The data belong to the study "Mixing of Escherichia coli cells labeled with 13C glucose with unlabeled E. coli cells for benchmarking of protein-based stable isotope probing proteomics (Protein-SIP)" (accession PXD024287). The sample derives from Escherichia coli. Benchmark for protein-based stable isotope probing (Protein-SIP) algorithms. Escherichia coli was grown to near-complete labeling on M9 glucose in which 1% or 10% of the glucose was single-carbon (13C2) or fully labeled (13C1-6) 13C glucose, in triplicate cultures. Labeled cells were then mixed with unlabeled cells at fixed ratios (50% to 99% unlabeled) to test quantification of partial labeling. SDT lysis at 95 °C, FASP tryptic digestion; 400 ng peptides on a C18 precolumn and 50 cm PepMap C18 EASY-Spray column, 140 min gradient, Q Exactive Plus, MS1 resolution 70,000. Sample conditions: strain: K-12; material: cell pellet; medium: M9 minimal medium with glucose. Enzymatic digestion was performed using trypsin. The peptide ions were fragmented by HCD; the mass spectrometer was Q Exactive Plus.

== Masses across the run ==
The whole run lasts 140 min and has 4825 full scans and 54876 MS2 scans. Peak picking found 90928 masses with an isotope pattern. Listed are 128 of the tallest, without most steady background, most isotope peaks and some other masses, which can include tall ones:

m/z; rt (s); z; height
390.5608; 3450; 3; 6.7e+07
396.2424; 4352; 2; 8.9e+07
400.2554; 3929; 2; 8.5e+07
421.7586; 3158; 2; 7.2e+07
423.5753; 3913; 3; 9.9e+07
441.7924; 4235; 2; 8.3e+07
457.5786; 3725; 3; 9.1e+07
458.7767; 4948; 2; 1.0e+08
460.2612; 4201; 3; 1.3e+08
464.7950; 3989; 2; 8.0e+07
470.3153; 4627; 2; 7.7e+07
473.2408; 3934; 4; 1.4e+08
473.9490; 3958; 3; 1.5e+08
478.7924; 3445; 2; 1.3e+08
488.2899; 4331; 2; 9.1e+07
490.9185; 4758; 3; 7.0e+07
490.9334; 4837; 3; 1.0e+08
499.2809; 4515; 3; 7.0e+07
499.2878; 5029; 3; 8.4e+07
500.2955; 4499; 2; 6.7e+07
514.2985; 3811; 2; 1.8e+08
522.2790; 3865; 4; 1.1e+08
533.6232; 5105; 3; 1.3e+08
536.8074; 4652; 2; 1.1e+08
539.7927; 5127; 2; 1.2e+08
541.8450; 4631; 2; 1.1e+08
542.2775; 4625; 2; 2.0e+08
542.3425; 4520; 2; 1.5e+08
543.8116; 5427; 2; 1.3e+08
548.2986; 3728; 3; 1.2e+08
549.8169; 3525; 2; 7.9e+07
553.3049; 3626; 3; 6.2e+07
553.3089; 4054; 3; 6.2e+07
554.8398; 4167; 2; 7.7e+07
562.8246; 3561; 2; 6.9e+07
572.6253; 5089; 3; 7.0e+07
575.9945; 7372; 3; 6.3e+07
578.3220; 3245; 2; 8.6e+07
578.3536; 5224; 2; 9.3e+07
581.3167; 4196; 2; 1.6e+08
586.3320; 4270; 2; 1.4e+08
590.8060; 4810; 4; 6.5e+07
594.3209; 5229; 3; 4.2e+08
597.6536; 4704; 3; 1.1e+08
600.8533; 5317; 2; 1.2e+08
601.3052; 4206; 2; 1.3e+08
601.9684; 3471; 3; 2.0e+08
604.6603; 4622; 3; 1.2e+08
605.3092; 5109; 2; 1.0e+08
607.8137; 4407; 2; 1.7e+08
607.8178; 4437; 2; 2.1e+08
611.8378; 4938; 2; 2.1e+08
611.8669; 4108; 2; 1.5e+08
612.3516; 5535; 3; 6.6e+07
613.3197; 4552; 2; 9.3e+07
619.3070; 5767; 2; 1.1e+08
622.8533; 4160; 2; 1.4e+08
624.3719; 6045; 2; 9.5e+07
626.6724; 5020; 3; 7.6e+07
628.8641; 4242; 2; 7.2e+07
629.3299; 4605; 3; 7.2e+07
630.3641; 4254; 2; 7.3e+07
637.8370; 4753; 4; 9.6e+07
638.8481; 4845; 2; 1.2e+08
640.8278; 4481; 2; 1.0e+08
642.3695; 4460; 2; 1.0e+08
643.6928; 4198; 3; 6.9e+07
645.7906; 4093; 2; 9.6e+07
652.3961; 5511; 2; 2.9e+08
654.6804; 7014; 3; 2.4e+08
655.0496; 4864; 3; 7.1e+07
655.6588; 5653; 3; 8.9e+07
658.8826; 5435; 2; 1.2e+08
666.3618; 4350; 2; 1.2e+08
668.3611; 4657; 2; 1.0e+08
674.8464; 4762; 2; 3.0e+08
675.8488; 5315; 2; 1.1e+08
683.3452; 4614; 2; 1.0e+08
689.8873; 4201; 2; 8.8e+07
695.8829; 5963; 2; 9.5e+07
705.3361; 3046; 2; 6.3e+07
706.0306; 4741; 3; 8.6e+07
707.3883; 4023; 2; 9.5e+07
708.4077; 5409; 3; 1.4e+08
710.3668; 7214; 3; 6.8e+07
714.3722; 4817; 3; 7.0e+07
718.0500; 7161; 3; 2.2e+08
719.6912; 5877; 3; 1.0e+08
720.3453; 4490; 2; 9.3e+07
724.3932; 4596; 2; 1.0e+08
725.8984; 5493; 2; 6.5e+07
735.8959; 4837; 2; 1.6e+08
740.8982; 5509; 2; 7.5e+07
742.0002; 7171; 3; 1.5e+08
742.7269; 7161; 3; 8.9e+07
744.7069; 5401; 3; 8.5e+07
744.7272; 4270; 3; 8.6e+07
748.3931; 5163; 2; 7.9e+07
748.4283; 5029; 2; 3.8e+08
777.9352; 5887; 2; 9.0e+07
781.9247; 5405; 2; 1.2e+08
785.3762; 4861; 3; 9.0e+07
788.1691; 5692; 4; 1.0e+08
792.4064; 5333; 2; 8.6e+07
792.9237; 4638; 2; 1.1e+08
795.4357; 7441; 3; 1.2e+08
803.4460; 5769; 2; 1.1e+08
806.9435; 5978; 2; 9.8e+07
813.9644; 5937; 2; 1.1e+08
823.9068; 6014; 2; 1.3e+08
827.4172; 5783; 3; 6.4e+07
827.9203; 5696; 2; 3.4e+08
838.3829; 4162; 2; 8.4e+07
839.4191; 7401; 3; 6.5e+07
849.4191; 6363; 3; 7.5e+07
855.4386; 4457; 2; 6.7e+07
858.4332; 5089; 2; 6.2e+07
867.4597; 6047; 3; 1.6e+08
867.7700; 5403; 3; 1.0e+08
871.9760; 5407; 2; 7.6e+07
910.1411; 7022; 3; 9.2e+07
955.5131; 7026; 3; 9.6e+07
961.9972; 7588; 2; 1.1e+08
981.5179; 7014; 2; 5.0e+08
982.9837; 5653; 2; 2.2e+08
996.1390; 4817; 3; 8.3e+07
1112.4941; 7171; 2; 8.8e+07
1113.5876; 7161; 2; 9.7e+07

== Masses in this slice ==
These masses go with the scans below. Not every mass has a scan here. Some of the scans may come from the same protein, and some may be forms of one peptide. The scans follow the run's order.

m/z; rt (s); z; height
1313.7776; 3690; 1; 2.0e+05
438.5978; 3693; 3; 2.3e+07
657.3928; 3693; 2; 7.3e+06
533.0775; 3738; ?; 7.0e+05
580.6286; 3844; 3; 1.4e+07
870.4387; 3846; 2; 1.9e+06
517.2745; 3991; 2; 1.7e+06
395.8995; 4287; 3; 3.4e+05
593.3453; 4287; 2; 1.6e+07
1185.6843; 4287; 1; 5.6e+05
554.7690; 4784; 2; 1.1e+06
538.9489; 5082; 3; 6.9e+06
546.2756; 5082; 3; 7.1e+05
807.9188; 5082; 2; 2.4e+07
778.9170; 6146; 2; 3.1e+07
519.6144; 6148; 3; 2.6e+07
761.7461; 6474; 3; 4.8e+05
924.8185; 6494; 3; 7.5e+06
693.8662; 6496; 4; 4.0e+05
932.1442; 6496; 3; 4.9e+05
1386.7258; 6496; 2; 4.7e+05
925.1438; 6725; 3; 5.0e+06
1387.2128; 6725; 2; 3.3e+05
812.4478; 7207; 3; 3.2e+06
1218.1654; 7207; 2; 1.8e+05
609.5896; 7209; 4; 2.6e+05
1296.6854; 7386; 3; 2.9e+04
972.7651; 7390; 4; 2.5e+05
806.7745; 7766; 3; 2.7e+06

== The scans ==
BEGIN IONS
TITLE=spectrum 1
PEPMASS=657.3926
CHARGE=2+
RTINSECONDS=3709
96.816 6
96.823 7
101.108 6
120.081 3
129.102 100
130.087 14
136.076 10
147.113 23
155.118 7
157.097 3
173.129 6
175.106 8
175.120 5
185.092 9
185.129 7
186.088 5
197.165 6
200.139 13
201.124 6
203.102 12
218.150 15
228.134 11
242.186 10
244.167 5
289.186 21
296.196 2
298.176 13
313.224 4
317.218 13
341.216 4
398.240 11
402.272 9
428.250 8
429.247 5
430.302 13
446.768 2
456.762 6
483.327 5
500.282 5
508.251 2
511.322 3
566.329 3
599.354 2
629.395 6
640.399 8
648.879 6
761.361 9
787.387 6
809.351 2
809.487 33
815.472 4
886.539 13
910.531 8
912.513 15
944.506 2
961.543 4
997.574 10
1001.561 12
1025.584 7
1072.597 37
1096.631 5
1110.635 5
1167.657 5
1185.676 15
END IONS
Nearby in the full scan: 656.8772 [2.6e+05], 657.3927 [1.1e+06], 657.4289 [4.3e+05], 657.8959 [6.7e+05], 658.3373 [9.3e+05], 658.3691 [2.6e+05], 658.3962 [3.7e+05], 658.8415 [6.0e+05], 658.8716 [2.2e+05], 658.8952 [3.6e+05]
Proposed sequence: KLADSGLNIIAAK - high
Assigned peaks: 129.102 [y1-H2O]; 1072.597 [y11]; 147.113 [y1]; 289.186 [y3]; 218.150 [y2]; 1185.676 [y12]; 912.513 [b9]; 130.087 [y1-NH3]; 886.539 [y9]; 200.139 [y2-H2O]; 1001.561 [y10]; 398.240 [int GLNI]; 242.186 [b2]; 402.272 [y4]; 428.250 [b4]; 1025.584 [b10]; 648.879 [p-NH3++]; 201.124 [y2-NH3]; 101.108 [a1]; 629.395 [y6]; 456.762 [b9++]; 1167.657 [b12]; 1096.631 [b11]; 313.224 [b3]; 341.216 [int LNI]; 296.196 [b3-NH3]

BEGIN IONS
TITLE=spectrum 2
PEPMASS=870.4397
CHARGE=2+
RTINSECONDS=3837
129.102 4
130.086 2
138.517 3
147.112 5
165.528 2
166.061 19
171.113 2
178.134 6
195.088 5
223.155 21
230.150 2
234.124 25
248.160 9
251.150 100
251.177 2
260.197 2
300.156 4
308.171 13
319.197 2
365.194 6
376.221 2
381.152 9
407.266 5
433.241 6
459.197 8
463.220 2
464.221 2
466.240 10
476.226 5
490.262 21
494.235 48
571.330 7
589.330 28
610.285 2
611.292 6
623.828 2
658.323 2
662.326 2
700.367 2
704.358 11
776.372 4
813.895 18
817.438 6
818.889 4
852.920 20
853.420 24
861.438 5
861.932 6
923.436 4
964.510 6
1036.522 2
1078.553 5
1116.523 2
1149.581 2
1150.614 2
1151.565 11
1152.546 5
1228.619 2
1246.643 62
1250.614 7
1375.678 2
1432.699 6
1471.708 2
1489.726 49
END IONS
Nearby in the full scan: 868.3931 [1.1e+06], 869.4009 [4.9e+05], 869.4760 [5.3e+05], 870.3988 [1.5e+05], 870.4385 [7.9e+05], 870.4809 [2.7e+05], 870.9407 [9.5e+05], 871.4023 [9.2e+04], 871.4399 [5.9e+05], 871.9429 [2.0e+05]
Proposed sequence: LHGGEPANFLDVGGGATK - high
Assigned peaks: 251.150 [b2]; 1246.643 [y13]; 1489.726 [y16]; 494.235 [b5]; 589.330 [y7]; 490.262 [y6]; 223.155 [a2]; 813.895 [y17++]; 308.171 [b3]; 704.358 [y8]; 466.240 [a5]; 381.152 [int HGGE]; 248.160 [y2]; 1250.614 [b12]; 1432.699 [y15]; 861.932 [p-NH3++]; 365.194 [b4]; 433.241 [y5]; 817.438 [y9]; 964.510 [y10]; 861.438 [p-H2O++]; 1078.553 [y11]; 147.112 [y1]; 195.088 [int HG]; 476.226 [b5-H2O]; 776.372 [b8]; 129.102 [y1-H2O]; 923.436 [b9]; 658.323 [int PANFLD]; 230.150 [y2-H2O]; 662.326 [b7]; 1149.581 [y12]; 1228.619 [y13-H2O]; 1036.522 [b10]; 1375.678 [y14]; 130.086 [y1-NH3]; 1471.708 [y16-H2O]; 623.828 [y13++]; 319.197 [y3]; 376.221 [y4]

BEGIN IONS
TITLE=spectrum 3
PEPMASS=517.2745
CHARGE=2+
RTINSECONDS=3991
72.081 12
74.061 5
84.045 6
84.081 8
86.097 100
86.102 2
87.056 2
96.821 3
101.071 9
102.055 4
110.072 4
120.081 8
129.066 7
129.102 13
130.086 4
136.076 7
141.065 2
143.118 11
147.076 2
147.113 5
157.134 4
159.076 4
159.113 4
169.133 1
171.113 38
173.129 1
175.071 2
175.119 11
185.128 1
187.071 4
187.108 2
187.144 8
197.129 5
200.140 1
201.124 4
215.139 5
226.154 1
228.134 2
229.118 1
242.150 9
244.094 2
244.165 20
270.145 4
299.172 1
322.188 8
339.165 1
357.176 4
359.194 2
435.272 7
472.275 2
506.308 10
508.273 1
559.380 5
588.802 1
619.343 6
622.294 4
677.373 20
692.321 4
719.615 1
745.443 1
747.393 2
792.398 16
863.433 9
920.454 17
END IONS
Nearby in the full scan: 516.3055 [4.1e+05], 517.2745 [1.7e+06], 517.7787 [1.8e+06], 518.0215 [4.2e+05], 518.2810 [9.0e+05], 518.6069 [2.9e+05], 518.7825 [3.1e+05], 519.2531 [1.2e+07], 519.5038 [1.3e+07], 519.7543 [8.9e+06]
Proposed sequence: LGADGNALFR - high
Assigned peaks: 86.097 [imm L/I]; 171.113 [b2]; 677.373 [y6]; 920.454 [y9]; 792.398 [y7]; 143.118 [a2]; 175.119 [y1]; 506.308 [y4]; 242.150 [b3]; 863.433 [y8]; 101.071 [int GA-CO]; 120.081 [imm F]; 322.188 [y2]; 435.272 [y3]; 129.066 [int GA]; 357.176 [b4]; 187.071 [int AD]; 157.134 [int AL-CO]; 159.076 [int AD-CO]; 87.056 [imm N]; 244.094 [int GAD]; 185.128 [int AL]; 339.165 [b4-H2O]; 299.172 [int NAL]; 508.273 [p-H2O++]

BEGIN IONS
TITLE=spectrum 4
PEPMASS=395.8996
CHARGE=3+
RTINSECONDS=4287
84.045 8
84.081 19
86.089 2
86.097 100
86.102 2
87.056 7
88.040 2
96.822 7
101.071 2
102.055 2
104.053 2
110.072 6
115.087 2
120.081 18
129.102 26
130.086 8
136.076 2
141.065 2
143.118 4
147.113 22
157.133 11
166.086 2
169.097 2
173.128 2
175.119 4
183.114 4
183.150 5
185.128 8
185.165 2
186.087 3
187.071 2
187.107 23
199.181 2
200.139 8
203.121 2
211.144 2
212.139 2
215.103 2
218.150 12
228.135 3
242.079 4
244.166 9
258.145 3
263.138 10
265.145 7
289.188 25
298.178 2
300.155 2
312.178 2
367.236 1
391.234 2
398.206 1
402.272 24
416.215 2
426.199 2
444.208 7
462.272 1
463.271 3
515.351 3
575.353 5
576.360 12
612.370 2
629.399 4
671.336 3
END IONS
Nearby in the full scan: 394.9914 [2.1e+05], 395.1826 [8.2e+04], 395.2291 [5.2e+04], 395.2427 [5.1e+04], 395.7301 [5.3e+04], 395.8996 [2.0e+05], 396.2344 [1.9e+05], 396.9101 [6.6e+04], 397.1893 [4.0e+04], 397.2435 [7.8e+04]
Compared with scan 1, the neutral mass is about 128.09 Da lighter. The peaks in common include that scan's y1, y2, y3, y4 and y6. Shifted by that mass: scan 1's b3 to 185.128 (b2 here), b4 to 300.155 (b3 here).
Proposed sequence: LADSGLNIIAAK - high
Assigned peaks: 86.097 [imm L/I]; 129.102 [y1-H2O]; 289.188 [y3]; 402.272 [y4]; 147.113 [y1]; 84.081 [imm K-NH3]; 218.150 [y2]; 157.133 [a2]; 200.139 [y2-H2O]; 130.086 [y1-NH3]; 185.128 [b2]; 444.208 [b5]; 87.056 [imm N]; 629.399 [y6]; 258.145 [int SGL]; 228.135 [int LN]; 515.351 [y5]; 671.336 [b7]; 88.040 [imm D]; 426.199 [b5-H2O]; 187.071 [int AD]; 300.155 [b3]; 416.215 [a5]; 612.370 [y6-NH3]

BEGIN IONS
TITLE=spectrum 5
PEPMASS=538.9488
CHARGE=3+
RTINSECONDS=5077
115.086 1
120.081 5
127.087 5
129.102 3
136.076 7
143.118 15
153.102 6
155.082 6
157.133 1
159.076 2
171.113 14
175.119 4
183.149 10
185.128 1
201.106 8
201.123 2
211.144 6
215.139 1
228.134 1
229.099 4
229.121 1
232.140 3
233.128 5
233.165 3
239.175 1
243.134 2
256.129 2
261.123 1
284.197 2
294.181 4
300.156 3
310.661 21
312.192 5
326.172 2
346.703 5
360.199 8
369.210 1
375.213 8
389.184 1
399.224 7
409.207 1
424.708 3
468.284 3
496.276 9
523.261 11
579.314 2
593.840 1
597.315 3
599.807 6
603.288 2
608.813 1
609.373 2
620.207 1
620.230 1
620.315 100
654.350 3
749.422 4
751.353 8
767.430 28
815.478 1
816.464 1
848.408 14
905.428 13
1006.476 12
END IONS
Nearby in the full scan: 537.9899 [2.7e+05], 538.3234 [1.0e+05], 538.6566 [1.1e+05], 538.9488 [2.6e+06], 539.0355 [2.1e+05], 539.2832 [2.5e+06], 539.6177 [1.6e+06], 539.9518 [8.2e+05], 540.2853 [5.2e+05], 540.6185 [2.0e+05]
Proposed sequence: VALDPLTGPMPYQGR - high
Assigned peaks: 620.315 [y5]; 767.430 [b8]; 310.661 [y5++]; 143.118 [a2]; 171.113 [b2]; 848.408 [y7]; 905.428 [y8]; 1006.476 [y9]; 523.261 [y4]; 183.149 [int PL-CO]; 496.276 [b5]; 201.106 [int PM-CO]; 751.353 [y6]; 360.199 [y3]; 136.076 [imm Y]; 399.224 [b4]; 211.144 [int PL]; 153.102 [b2-H2O]; 599.807 [y11-H2O++]; 155.082 [int GP]; 312.192 [int PLT]; 127.087 [int GP-CO]; 233.128 [int PY-CO]; 175.119 [y1]; 294.181 [int PLT-H2O]; 749.422 [b8-H2O]; 229.099 [int PM]; 232.140 [y2]; 424.708 [y7++]; 468.284 [a5]; 300.156 [int ALD]; 603.288 [y5-NH3]; 284.197 [b3]; 326.172 [int LDP]; 256.129 [int TGP]; 159.076 [int TG]; 215.139 [int LT]; 608.813 [y11++]; 261.123 [int PY]; 185.128 [int AL]; 389.184 [int PYQ]; 157.133 [int AL-CO]

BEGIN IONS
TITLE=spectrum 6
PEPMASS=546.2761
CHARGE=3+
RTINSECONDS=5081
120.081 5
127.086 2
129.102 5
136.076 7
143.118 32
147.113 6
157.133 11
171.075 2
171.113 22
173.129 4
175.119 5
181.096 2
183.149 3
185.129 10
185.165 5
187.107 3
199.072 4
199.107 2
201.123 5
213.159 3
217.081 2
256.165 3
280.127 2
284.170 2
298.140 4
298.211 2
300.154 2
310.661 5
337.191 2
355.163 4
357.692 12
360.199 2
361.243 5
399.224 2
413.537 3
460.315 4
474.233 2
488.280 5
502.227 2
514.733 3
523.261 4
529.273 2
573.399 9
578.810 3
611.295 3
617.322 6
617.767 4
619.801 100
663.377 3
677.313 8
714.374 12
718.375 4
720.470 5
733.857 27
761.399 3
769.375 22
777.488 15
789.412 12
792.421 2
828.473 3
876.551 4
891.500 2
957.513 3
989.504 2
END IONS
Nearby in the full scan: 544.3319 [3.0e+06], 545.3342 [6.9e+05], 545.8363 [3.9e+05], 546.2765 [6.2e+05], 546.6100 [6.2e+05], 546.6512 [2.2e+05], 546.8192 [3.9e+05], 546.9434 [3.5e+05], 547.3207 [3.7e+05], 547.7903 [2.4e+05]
Proposed sequence: no reliable match

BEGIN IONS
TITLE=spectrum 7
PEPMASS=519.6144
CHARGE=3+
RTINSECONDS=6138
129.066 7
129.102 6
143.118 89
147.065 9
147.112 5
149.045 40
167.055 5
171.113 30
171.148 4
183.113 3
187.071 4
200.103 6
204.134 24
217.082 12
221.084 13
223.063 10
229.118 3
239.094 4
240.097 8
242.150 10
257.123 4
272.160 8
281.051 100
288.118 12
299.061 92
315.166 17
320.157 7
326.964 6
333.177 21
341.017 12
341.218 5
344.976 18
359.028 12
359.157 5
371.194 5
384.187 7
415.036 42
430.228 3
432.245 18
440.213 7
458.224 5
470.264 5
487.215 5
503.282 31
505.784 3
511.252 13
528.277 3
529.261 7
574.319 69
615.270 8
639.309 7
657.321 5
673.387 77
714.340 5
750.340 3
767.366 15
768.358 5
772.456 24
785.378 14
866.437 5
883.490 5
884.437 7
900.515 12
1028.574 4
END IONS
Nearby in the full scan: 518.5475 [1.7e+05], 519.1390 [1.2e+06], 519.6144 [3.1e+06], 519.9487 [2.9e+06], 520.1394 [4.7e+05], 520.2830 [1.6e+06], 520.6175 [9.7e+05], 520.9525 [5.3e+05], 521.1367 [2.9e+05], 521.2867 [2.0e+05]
Proposed sequence: GLTDAAQQVVAAVEGK - high
Assigned peaks: 143.118 [a2]; 673.387 [y7]; 574.319 [y6]; 503.282 [y5]; 171.113 [b2]; 772.456 [y8]; 204.134 [y2]; 333.177 [y3]; 432.245 [y4]; 315.166 [y3-H2O]; 767.366 [b8-H2O]; 785.378 [b8]; 511.252 [b6-H2O]; 217.082 [int TD]; 900.515 [y9]; 288.118 [int TDA]; 242.150 [int VAA]; 272.160 [b3]; 639.309 [b7-H2O]; 440.213 [b5-H2O]; 529.261 [b6]; 129.102 [y1-H2O]; 200.103 [int AQ]; 458.224 [b5]; 359.157 [int TDAA]; 657.321 [b7]; 883.490 [y9-NH3]; 866.437 [b9-H2O]; 341.218 [int VVAA]; 371.194 [int AAVE]; 147.112 [y1]; 768.358 [b8-NH3]; 257.123 [int QQ]; 1028.574 [y10]; 187.071 [int DA]; 430.228 [a5]; 505.784 [y10-H2O++]; 229.118 [int VE]

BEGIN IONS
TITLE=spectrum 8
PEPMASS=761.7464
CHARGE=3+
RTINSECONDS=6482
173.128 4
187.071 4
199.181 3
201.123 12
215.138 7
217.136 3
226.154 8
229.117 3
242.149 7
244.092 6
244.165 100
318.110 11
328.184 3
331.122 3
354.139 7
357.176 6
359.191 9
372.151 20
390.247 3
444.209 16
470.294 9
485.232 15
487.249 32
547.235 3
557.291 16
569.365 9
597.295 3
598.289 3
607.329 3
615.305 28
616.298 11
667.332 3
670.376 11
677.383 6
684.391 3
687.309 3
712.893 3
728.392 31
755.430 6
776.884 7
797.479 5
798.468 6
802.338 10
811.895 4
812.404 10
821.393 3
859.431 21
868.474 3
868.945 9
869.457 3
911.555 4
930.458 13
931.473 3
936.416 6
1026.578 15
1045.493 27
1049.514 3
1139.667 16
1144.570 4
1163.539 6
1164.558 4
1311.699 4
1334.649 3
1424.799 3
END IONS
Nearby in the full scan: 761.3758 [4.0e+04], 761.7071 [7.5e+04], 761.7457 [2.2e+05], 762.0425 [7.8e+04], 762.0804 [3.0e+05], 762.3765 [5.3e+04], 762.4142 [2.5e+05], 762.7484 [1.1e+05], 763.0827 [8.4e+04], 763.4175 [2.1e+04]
Proposed sequence: LSDQIIKLDLVDAMIQGADPK - high
Assigned peaks: 244.165 [y2]; 487.249 [y5]; 728.392 [y7]; 615.305 [y6]; 1045.493 [y10]; 859.431 [y8]; 372.151 [int QGAD]; 557.291 [b5]; 444.209 [b4]; 1139.667 [b10]; 1026.578 [b9]; 930.458 [y9]; 201.123 [b2]; 318.110 [int DAM]; 670.376 [b6]; 359.191 [y3]; 470.294 [int IKLD]; 226.154 [y2-H2O]; 242.149 [int QI]; 677.383 [b12++]; 798.468 [b7]; 244.092 [int DQ]; 357.176 [int DQI]; 1144.570 [y11]; 187.071 [int DA]; 173.128 [a2]; 911.555 [b8]; 331.122 [int SDQ]; 1424.799 [b13]; 229.117 [int LD]; 712.893 [b13++]; 328.184 [int DLV]; 597.295 [y6-H2O]

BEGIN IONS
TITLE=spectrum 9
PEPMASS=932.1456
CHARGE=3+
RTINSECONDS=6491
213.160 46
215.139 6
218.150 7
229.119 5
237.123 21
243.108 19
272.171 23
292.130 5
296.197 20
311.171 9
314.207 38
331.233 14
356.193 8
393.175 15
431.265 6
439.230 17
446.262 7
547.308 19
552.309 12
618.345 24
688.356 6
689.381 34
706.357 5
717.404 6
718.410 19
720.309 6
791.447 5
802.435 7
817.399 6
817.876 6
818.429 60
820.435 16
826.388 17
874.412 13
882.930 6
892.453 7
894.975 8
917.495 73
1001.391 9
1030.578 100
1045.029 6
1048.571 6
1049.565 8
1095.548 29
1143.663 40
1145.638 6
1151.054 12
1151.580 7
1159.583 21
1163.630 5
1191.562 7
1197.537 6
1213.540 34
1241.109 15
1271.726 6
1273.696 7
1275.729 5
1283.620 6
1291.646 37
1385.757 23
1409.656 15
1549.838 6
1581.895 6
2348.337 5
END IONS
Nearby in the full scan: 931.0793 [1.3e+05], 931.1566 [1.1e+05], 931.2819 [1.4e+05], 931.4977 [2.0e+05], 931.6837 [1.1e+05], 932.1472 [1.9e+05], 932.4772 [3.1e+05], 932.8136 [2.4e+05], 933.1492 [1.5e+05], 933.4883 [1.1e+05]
Proposed sequence: not identified

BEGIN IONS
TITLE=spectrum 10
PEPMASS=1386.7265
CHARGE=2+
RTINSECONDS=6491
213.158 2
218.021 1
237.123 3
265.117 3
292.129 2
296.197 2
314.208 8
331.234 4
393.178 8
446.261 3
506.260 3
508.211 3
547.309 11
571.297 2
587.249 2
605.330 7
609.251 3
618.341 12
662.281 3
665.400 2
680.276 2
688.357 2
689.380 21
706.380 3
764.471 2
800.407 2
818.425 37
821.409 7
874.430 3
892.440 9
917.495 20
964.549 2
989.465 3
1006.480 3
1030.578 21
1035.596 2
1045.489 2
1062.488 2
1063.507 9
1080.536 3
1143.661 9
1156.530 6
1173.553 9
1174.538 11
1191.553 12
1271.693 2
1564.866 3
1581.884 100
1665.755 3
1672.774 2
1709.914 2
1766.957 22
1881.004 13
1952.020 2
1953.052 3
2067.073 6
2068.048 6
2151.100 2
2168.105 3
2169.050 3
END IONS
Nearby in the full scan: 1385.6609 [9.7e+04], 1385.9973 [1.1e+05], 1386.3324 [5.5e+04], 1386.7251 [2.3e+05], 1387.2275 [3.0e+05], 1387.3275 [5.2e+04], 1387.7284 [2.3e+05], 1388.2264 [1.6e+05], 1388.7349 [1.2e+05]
Proposed sequence: LVTYQTDANGQPVNQILVEAATDIAK - high
Assigned peaks: 1581.884 [y15]; 818.425 [y8]; 1766.957 [y17]; 1030.578 [y10]; 689.380 [y7]; 917.495 [y9]; 1881.004 [y18]; 1191.553 [b11]; 618.341 [y6]; 547.309 [y5]; 1174.538 [b11-NH3]; 1173.553 [b11-H2O]; 1063.507 [b10]; 892.440 [b8]; 1143.661 [y11]; 314.208 [b3]; 393.178 [int TYQ]; 605.330 [b5]; 821.409 [b7]; 2067.073 [y20]; 331.234 [y3]; 265.117 [int TY]; 2168.105 [y21]; 874.430 [b8-H2O]; 1006.480 [b9]; 989.465 [b9-NH3]; 706.380 [b6]; 237.123 [int TY-CO]; 446.261 [y4]; 1564.866 [y15-NH3]; 2151.100 [y21-NH3]; 292.129 [int YQ]; 1952.020 [y19]; 213.158 [b2]; 688.357 [b6-H2O]; 296.197 [b3-H2O]; 665.400 [int PVNQIL]; 1045.489 [b10-H2O]; 800.407 [y8-H2O]

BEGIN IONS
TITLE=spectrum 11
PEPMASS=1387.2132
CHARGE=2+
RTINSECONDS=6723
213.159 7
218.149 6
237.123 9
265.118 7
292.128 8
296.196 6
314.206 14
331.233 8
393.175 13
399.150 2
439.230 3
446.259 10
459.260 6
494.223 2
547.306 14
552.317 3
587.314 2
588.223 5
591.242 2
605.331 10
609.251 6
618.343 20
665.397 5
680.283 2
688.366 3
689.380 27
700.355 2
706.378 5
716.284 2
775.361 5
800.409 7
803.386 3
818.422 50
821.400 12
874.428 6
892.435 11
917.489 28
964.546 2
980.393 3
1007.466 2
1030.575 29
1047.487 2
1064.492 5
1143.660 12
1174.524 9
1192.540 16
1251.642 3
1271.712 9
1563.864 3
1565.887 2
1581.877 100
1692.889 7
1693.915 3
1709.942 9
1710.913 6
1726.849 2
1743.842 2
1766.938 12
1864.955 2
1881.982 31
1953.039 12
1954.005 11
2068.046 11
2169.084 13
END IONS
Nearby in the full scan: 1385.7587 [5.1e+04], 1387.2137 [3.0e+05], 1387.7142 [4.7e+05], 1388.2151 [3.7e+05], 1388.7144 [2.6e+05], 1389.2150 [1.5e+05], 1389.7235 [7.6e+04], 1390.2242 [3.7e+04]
Relative to scan 10, this peptide measures about 0.97 Da heavier. The peaks in common include scan 10's y6, y7, y8, y9, y10, y11, y15 and y17. Moved by the same mass: that scan's b9 to 1007.466, b10 to 1064.492, b11 to 1192.540, y18 to 1881.982, y20 to 2068.046.
Proposed sequence: LVTYQTDAN[Deamidated]GQPVNQILVEAATDIAK - high
Assigned peaks: 1581.877 [y15]; 818.422 [y8]; 1881.982 [y18]; 1030.575 [y10]; 917.489 [y9]; 689.380 [y7]; 618.343 [y6]; 1192.540 [b11]; 547.306 [y5]; 314.206 [b3]; 393.175 [int TYQ]; 2169.084 [y21]; 821.400 [b7]; 1143.660 [y11]; 1766.938 [y17]; 1953.039 [y19]; 892.435 [b8]; 2068.046 [y20]; 605.331 [b5]; 446.259 [y4]; 237.123 [int TY-CO]; 1174.524 [b11-H2O]; 1271.712 [y12]; 1709.942 [y16]; 331.233 [y3]; 292.128 [int YQ]; 800.409 [y8-H2O]; 265.118 [int TY]; 213.159 [b2]; 1692.889 [y16-NH3]; 218.149 [y2]; 874.428 [b8-H2O]; 459.260 [b4-H2O]; 296.196 [b3-H2O]; 706.378 [b6]; 1064.492 [b10]; 665.397 [int PVNQIL]; 688.366 [b6-H2O]; 439.230 [int QPVN]; 1563.864 [y15-H2O]; 803.386 [b7-H2O]; 1007.466 [b9]; 587.314 [b5-H2O]; 494.223 [int TYQT]; 1864.955 [y18-NH3]; 1743.842 [b16]

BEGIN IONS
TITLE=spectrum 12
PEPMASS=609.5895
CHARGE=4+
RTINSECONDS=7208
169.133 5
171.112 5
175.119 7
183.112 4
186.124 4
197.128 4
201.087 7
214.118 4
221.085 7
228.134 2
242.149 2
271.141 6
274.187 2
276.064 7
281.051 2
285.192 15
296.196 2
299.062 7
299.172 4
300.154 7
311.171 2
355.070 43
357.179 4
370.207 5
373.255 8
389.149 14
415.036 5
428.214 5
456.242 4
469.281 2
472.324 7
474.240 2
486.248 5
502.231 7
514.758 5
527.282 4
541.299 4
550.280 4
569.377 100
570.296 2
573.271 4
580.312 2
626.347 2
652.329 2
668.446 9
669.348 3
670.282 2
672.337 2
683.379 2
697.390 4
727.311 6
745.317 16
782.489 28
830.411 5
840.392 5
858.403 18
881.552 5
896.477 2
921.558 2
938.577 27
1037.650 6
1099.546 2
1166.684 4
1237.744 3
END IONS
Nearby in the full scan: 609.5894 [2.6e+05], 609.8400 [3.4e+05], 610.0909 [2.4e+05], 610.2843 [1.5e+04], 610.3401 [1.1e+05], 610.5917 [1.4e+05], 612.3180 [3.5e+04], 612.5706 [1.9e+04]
Proposed sequence: C[Carbamidomethyl]DLIADGIIGAVAEVGVNVPVVVR - high
Assigned peaks: 569.377 [y5]; 782.489 [y7]; 938.577 [y9]; 858.403 [b8]; 745.317 [b7]; 285.192 [y5++]; 389.149 [b3]; 668.446 [y6]; 373.255 [y3]; 300.154 [int IAD]; 201.087 [int AE]; 502.231 [b4]; 472.324 [y4]; 276.064 [b2]; 175.119 [y1]; 1037.650 [y10]; 727.311 [b7-H2O]; 271.141 [int GVN]; 171.112 [int GI]; 840.392 [b8-H2O]; 881.552 [y8]; 169.133 [int VP-CO]; 370.207 [int VGVN]; 830.411 [a8]; 197.128 [int VP]; 357.179 [int IADG]; 214.118 [int VN]; 186.124 [int VN-CO]; 1166.684 [y11]; 299.172 [int GAVA]; 573.271 [b5]; 228.134 [int GAV]; 474.240 [a4]; 274.187 [y2]; 296.196 [int VPV]; 242.149 [int IGA]; 670.282 [b6-H2O]; 311.171 [int NVP]; 921.558 [y9-NH3]; 1099.546 [b11]

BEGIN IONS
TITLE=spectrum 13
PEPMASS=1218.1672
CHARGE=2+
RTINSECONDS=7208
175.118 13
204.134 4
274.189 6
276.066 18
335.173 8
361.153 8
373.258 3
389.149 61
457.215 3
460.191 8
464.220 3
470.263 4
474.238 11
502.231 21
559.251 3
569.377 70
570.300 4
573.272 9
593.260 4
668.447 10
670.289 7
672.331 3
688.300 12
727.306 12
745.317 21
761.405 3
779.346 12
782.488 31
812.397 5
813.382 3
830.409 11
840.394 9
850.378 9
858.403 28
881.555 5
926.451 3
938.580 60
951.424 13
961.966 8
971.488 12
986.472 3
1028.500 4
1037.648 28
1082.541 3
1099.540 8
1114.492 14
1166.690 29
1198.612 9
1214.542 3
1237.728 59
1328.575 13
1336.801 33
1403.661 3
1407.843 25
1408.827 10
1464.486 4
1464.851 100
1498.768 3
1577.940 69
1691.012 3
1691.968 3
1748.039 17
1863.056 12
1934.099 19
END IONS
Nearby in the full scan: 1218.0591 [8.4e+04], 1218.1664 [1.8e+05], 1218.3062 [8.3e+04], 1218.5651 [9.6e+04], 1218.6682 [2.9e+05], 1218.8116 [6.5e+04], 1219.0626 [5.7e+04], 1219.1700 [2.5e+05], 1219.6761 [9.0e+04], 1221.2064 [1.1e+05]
The same neutral mass as scan 12, in a different charge state and at about the same time. The peaks in common include scan 12's y3, y5, y6, y7, y8, y9, y10 and y11.
Proposed sequence: C[Carbamidomethyl]DLIADGIIGAVAEVGVNVPVVVR - high
Assigned peaks: 1464.851 [y15]; 569.377 [y5]; 1577.940 [y16]; 389.149 [b3]; 938.580 [y9]; 1237.728 [y12]; 1336.801 [y13]; 782.488 [y7]; 1166.690 [y11]; 858.403 [b8]; 1037.648 [y10]; 1407.843 [y14]; 502.231 [b4]; 745.317 [b7]; 1934.099 [y20]; 276.066 [b2]; 1748.039 [y18]; 175.118 [y1]; 971.488 [b9]; 727.306 [b7-H2O]; 688.300 [b6]; 1863.056 [y19]; 474.238 [a4]; 830.409 [a8]; 668.447 [y6]; 1198.612 [b12]; 573.272 [b5]; 840.394 [b8-H2O]; 1099.540 [b11]; 361.153 [a3]; 670.289 [b6-H2O]; 274.189 [y2]; 881.555 [y8]; 1028.500 [b10]; 373.258 [y3]; 1691.012 [y17]

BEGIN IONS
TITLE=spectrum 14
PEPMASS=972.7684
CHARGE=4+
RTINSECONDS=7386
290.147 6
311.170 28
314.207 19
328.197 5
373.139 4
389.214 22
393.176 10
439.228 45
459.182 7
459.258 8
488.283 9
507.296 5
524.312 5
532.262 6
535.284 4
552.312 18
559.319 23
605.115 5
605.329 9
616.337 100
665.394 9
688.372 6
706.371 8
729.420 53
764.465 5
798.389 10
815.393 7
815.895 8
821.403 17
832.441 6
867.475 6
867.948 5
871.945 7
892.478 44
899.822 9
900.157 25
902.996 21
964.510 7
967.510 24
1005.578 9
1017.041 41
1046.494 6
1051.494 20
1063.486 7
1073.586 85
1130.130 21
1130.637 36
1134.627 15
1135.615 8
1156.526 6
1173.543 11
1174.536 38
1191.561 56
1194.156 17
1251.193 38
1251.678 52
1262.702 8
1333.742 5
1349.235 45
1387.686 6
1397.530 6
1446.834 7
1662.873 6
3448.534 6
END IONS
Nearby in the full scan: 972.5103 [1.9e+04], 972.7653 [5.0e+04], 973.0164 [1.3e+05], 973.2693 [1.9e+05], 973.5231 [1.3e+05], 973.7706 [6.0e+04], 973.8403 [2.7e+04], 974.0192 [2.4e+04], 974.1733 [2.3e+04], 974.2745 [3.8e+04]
Against scan 10, the neutral mass is about 1115.61 Da heavier. Recurring here: that scan's b3, b5, b6, b7, b10 and b11. Moved by the same mass: that scan's y3 to 1446.834 (y13 here).
Proposed sequence: LVTYQTDANGQPVNQILVEAATDIAKELYLGAVVDR - high
Assigned peaks: 616.337 [y6]; 1073.586 [y20++]; 1191.561 [b11]; 729.420 [y7]; 1349.235 [y25++]; 439.228 [int QPVN]; 892.478 [y8]; 1017.041 [y19++]; 1174.536 [b11-NH3]; 1251.193 [y23++]; 1130.637 [y21++ M+1]; 311.170 [int PVN]; 900.157 [y25+++ M+1]; 967.510 [y18++]; 559.319 [y5]; 389.214 [y3]; 1130.130 [y21++]; 902.996 [y17++]; 314.207 [b3]; 552.312 [int PVNQI]; 821.403 [b7]; 1194.156 [y22++]; 1134.627 [y10]; 1173.543 [b11-H2O]; 393.176 [int TYQ]; 605.329 [b5]; 665.394 [int PVNQIL]; 488.283 [y4]; 899.822 [y25+++]; 1005.578 [y9]; 1262.702 [y11]; 706.371 [b6]; 459.258 [b4-H2O]; 1063.486 [b10]; 1446.834 [y13]; 290.147 [y2]; 867.475 [y16++]; 1046.494 [b10-NH3]; 1387.686 [b13]; 688.372 [b6-H2O]; 1662.873 [y15]; 1333.742 [y12]

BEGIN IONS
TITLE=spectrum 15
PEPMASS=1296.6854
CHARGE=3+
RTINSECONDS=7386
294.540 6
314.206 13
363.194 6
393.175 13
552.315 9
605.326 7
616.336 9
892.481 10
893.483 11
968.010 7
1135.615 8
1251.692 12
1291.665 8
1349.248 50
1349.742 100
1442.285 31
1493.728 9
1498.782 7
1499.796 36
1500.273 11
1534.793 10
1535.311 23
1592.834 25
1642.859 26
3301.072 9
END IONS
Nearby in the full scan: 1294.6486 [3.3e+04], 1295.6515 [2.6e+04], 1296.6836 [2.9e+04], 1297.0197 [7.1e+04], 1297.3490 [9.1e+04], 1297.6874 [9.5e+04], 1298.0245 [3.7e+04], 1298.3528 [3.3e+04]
Same neutral mass as scan 14, in a different charge state and at about the same time. Recurring here: scan 14's b3, b5, y6, y8 and y25++.
Proposed sequence: LVTYQTDANGQPVNQILVEAATDIAKELYLGAVVDR - low
Assigned peaks: 1349.742 [y25++ M+1]; 1349.248 [y25++]; 393.175 [int TYQ]; 314.206 [b3]; 893.483 [y8 M+1]; 892.481 [y8]; 552.315 [int PVNQI]; 616.336 [y6]; 1498.782 [b28++]; 605.326 [b5]

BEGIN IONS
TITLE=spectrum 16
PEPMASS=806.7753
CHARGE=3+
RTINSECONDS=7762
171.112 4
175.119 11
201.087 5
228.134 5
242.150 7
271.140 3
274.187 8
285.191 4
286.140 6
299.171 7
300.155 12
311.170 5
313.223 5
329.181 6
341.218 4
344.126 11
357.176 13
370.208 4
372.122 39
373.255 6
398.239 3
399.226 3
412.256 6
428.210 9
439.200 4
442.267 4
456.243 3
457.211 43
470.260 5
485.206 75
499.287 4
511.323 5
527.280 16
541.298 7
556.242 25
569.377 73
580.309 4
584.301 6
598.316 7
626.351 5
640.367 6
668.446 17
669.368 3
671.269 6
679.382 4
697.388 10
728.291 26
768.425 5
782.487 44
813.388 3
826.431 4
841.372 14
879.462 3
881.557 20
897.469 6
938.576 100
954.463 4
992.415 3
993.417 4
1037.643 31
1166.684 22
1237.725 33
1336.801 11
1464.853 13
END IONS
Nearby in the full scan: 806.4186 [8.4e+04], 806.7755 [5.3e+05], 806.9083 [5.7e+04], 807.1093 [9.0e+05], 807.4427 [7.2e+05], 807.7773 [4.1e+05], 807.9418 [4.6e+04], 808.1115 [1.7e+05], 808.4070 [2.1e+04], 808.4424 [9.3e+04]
Compared with scan 13, the neutral mass is about 17.02 Da lighter. Shared peaks include scan 13's y7, y8, y9, y10, y11, y12, y13 and y15. Shifted by that mass: scan 13's b4 to 485.206, b6 to 671.269, b7 to 728.291, b8 to 841.372, b9 to 954.463.
Proposed sequence: C[Pyro-carbamidomethyl]DLIADGIIGAVAEVGVNVPVVVR - medium
Assigned peaks: 938.576 [y9]; 485.206 [b4]; 569.377 [y5]; 782.487 [y7]; 457.211 [a4]; 372.122 [b3]; 1237.725 [y12]; 1037.643 [y10]; 728.291 [b7]; 556.242 [b5]; 1166.684 [y11]; 881.557 [y8]; 668.446 [y6]; 841.372 [b8]; 357.176 [int IADG]; 1464.853 [y15]; 300.155 [int IAD]; 1336.801 [y13]; 344.126 [a3]; 175.119 [y1]; 274.187 [y2]; 299.171 [int GAVA]; 242.150 [int IGA]; 286.140 [int DGI]; 373.255 [y3]; 671.269 [b6]; 228.134 [int GAV]; 311.170 [int NVP]; 201.087 [int AE]; 954.463 [b9]; 285.191 [y5++]; 341.218 [int GIIG]; 370.208 [int VGVN]; 171.112 [int GI]; 271.140 [int GVN]; 399.226 [int DGII]

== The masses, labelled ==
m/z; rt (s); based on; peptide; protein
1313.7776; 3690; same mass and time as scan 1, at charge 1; KLADSGLNIIAAK; sucC
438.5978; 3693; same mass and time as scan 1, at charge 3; KLADSGLNIIAAK; sucC
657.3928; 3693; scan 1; KLADSGLNIIAAK; sucC
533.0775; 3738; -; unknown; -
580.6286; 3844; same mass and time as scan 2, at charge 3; LHGGEPANFLDVGGGATK; sucC
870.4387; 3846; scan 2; LHGGEPANFLDVGGGATK; sucC
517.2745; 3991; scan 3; LGADGNALFR; sucC
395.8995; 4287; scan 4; LADSGLNIIAAK; sucC
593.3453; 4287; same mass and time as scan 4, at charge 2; LADSGLNIIAAK; sucC
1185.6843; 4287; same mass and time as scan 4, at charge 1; LADSGLNIIAAK; sucC
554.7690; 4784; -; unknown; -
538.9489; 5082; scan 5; VALDPLTGPMPYQGR; sucC
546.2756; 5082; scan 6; unknown; -
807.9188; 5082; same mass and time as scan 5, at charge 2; VALDPLTGPMPYQGR; sucC
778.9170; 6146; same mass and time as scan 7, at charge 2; GLTDAAQQVVAAVEGK; sucC
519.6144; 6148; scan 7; GLTDAAQQVVAAVEGK; sucC
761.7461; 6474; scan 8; LSDQIIKLDLVDAMIQGADPK; ilvD
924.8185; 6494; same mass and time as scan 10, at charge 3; LVTYQTDANGQPVNQILVEAATDIAK; sucC
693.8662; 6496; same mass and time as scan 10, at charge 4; LVTYQTDANGQPVNQILVEAATDIAK; sucC
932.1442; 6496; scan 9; unknown; -
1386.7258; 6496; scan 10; LVTYQTDANGQPVNQILVEAATDIAK; sucC
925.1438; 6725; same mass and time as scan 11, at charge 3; LVTYQTDAN[Deamidated]GQPVNQILVEAATDIAK; sucC
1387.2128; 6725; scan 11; LVTYQTDAN[Deamidated]GQPVNQILVEAATDIAK; sucC
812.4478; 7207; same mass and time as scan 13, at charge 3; C[Carbamidomethyl]DLIADGIIGAVAEVGVNVPVVVR; sucC
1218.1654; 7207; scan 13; C[Carbamidomethyl]DLIADGIIGAVAEVGVNVPVVVR; sucC
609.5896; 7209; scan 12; C[Carbamidomethyl]DLIADGIIGAVAEVGVNVPVVVR; sucC
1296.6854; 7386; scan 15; LVTYQTDANGQPVNQILVEAATDIAKELYLGAVVDR (uncertain); sucC, if the peptide is right
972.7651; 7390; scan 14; LVTYQTDANGQPVNQILVEAATDIAKELYLGAVVDR; sucC
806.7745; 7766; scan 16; C[Pyro-carbamidomethyl]DLIADGIIGAVAEVGVNVPVVVR (uncertain); sucC, if the peptide is right

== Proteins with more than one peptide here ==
- Scans 1, 2, 3, 4, 5, 7, 10, 11, 12, 13 and 14: 9 peptides of Succinate--CoA ligase [ADP-forming] subunit beta (sucC, P0A838). These scans cover residues 81-116, 147-161, 216-225, 278-295, 325-348 and 360-388 of its 388 residues. Scans 15 and 16 may belong here too.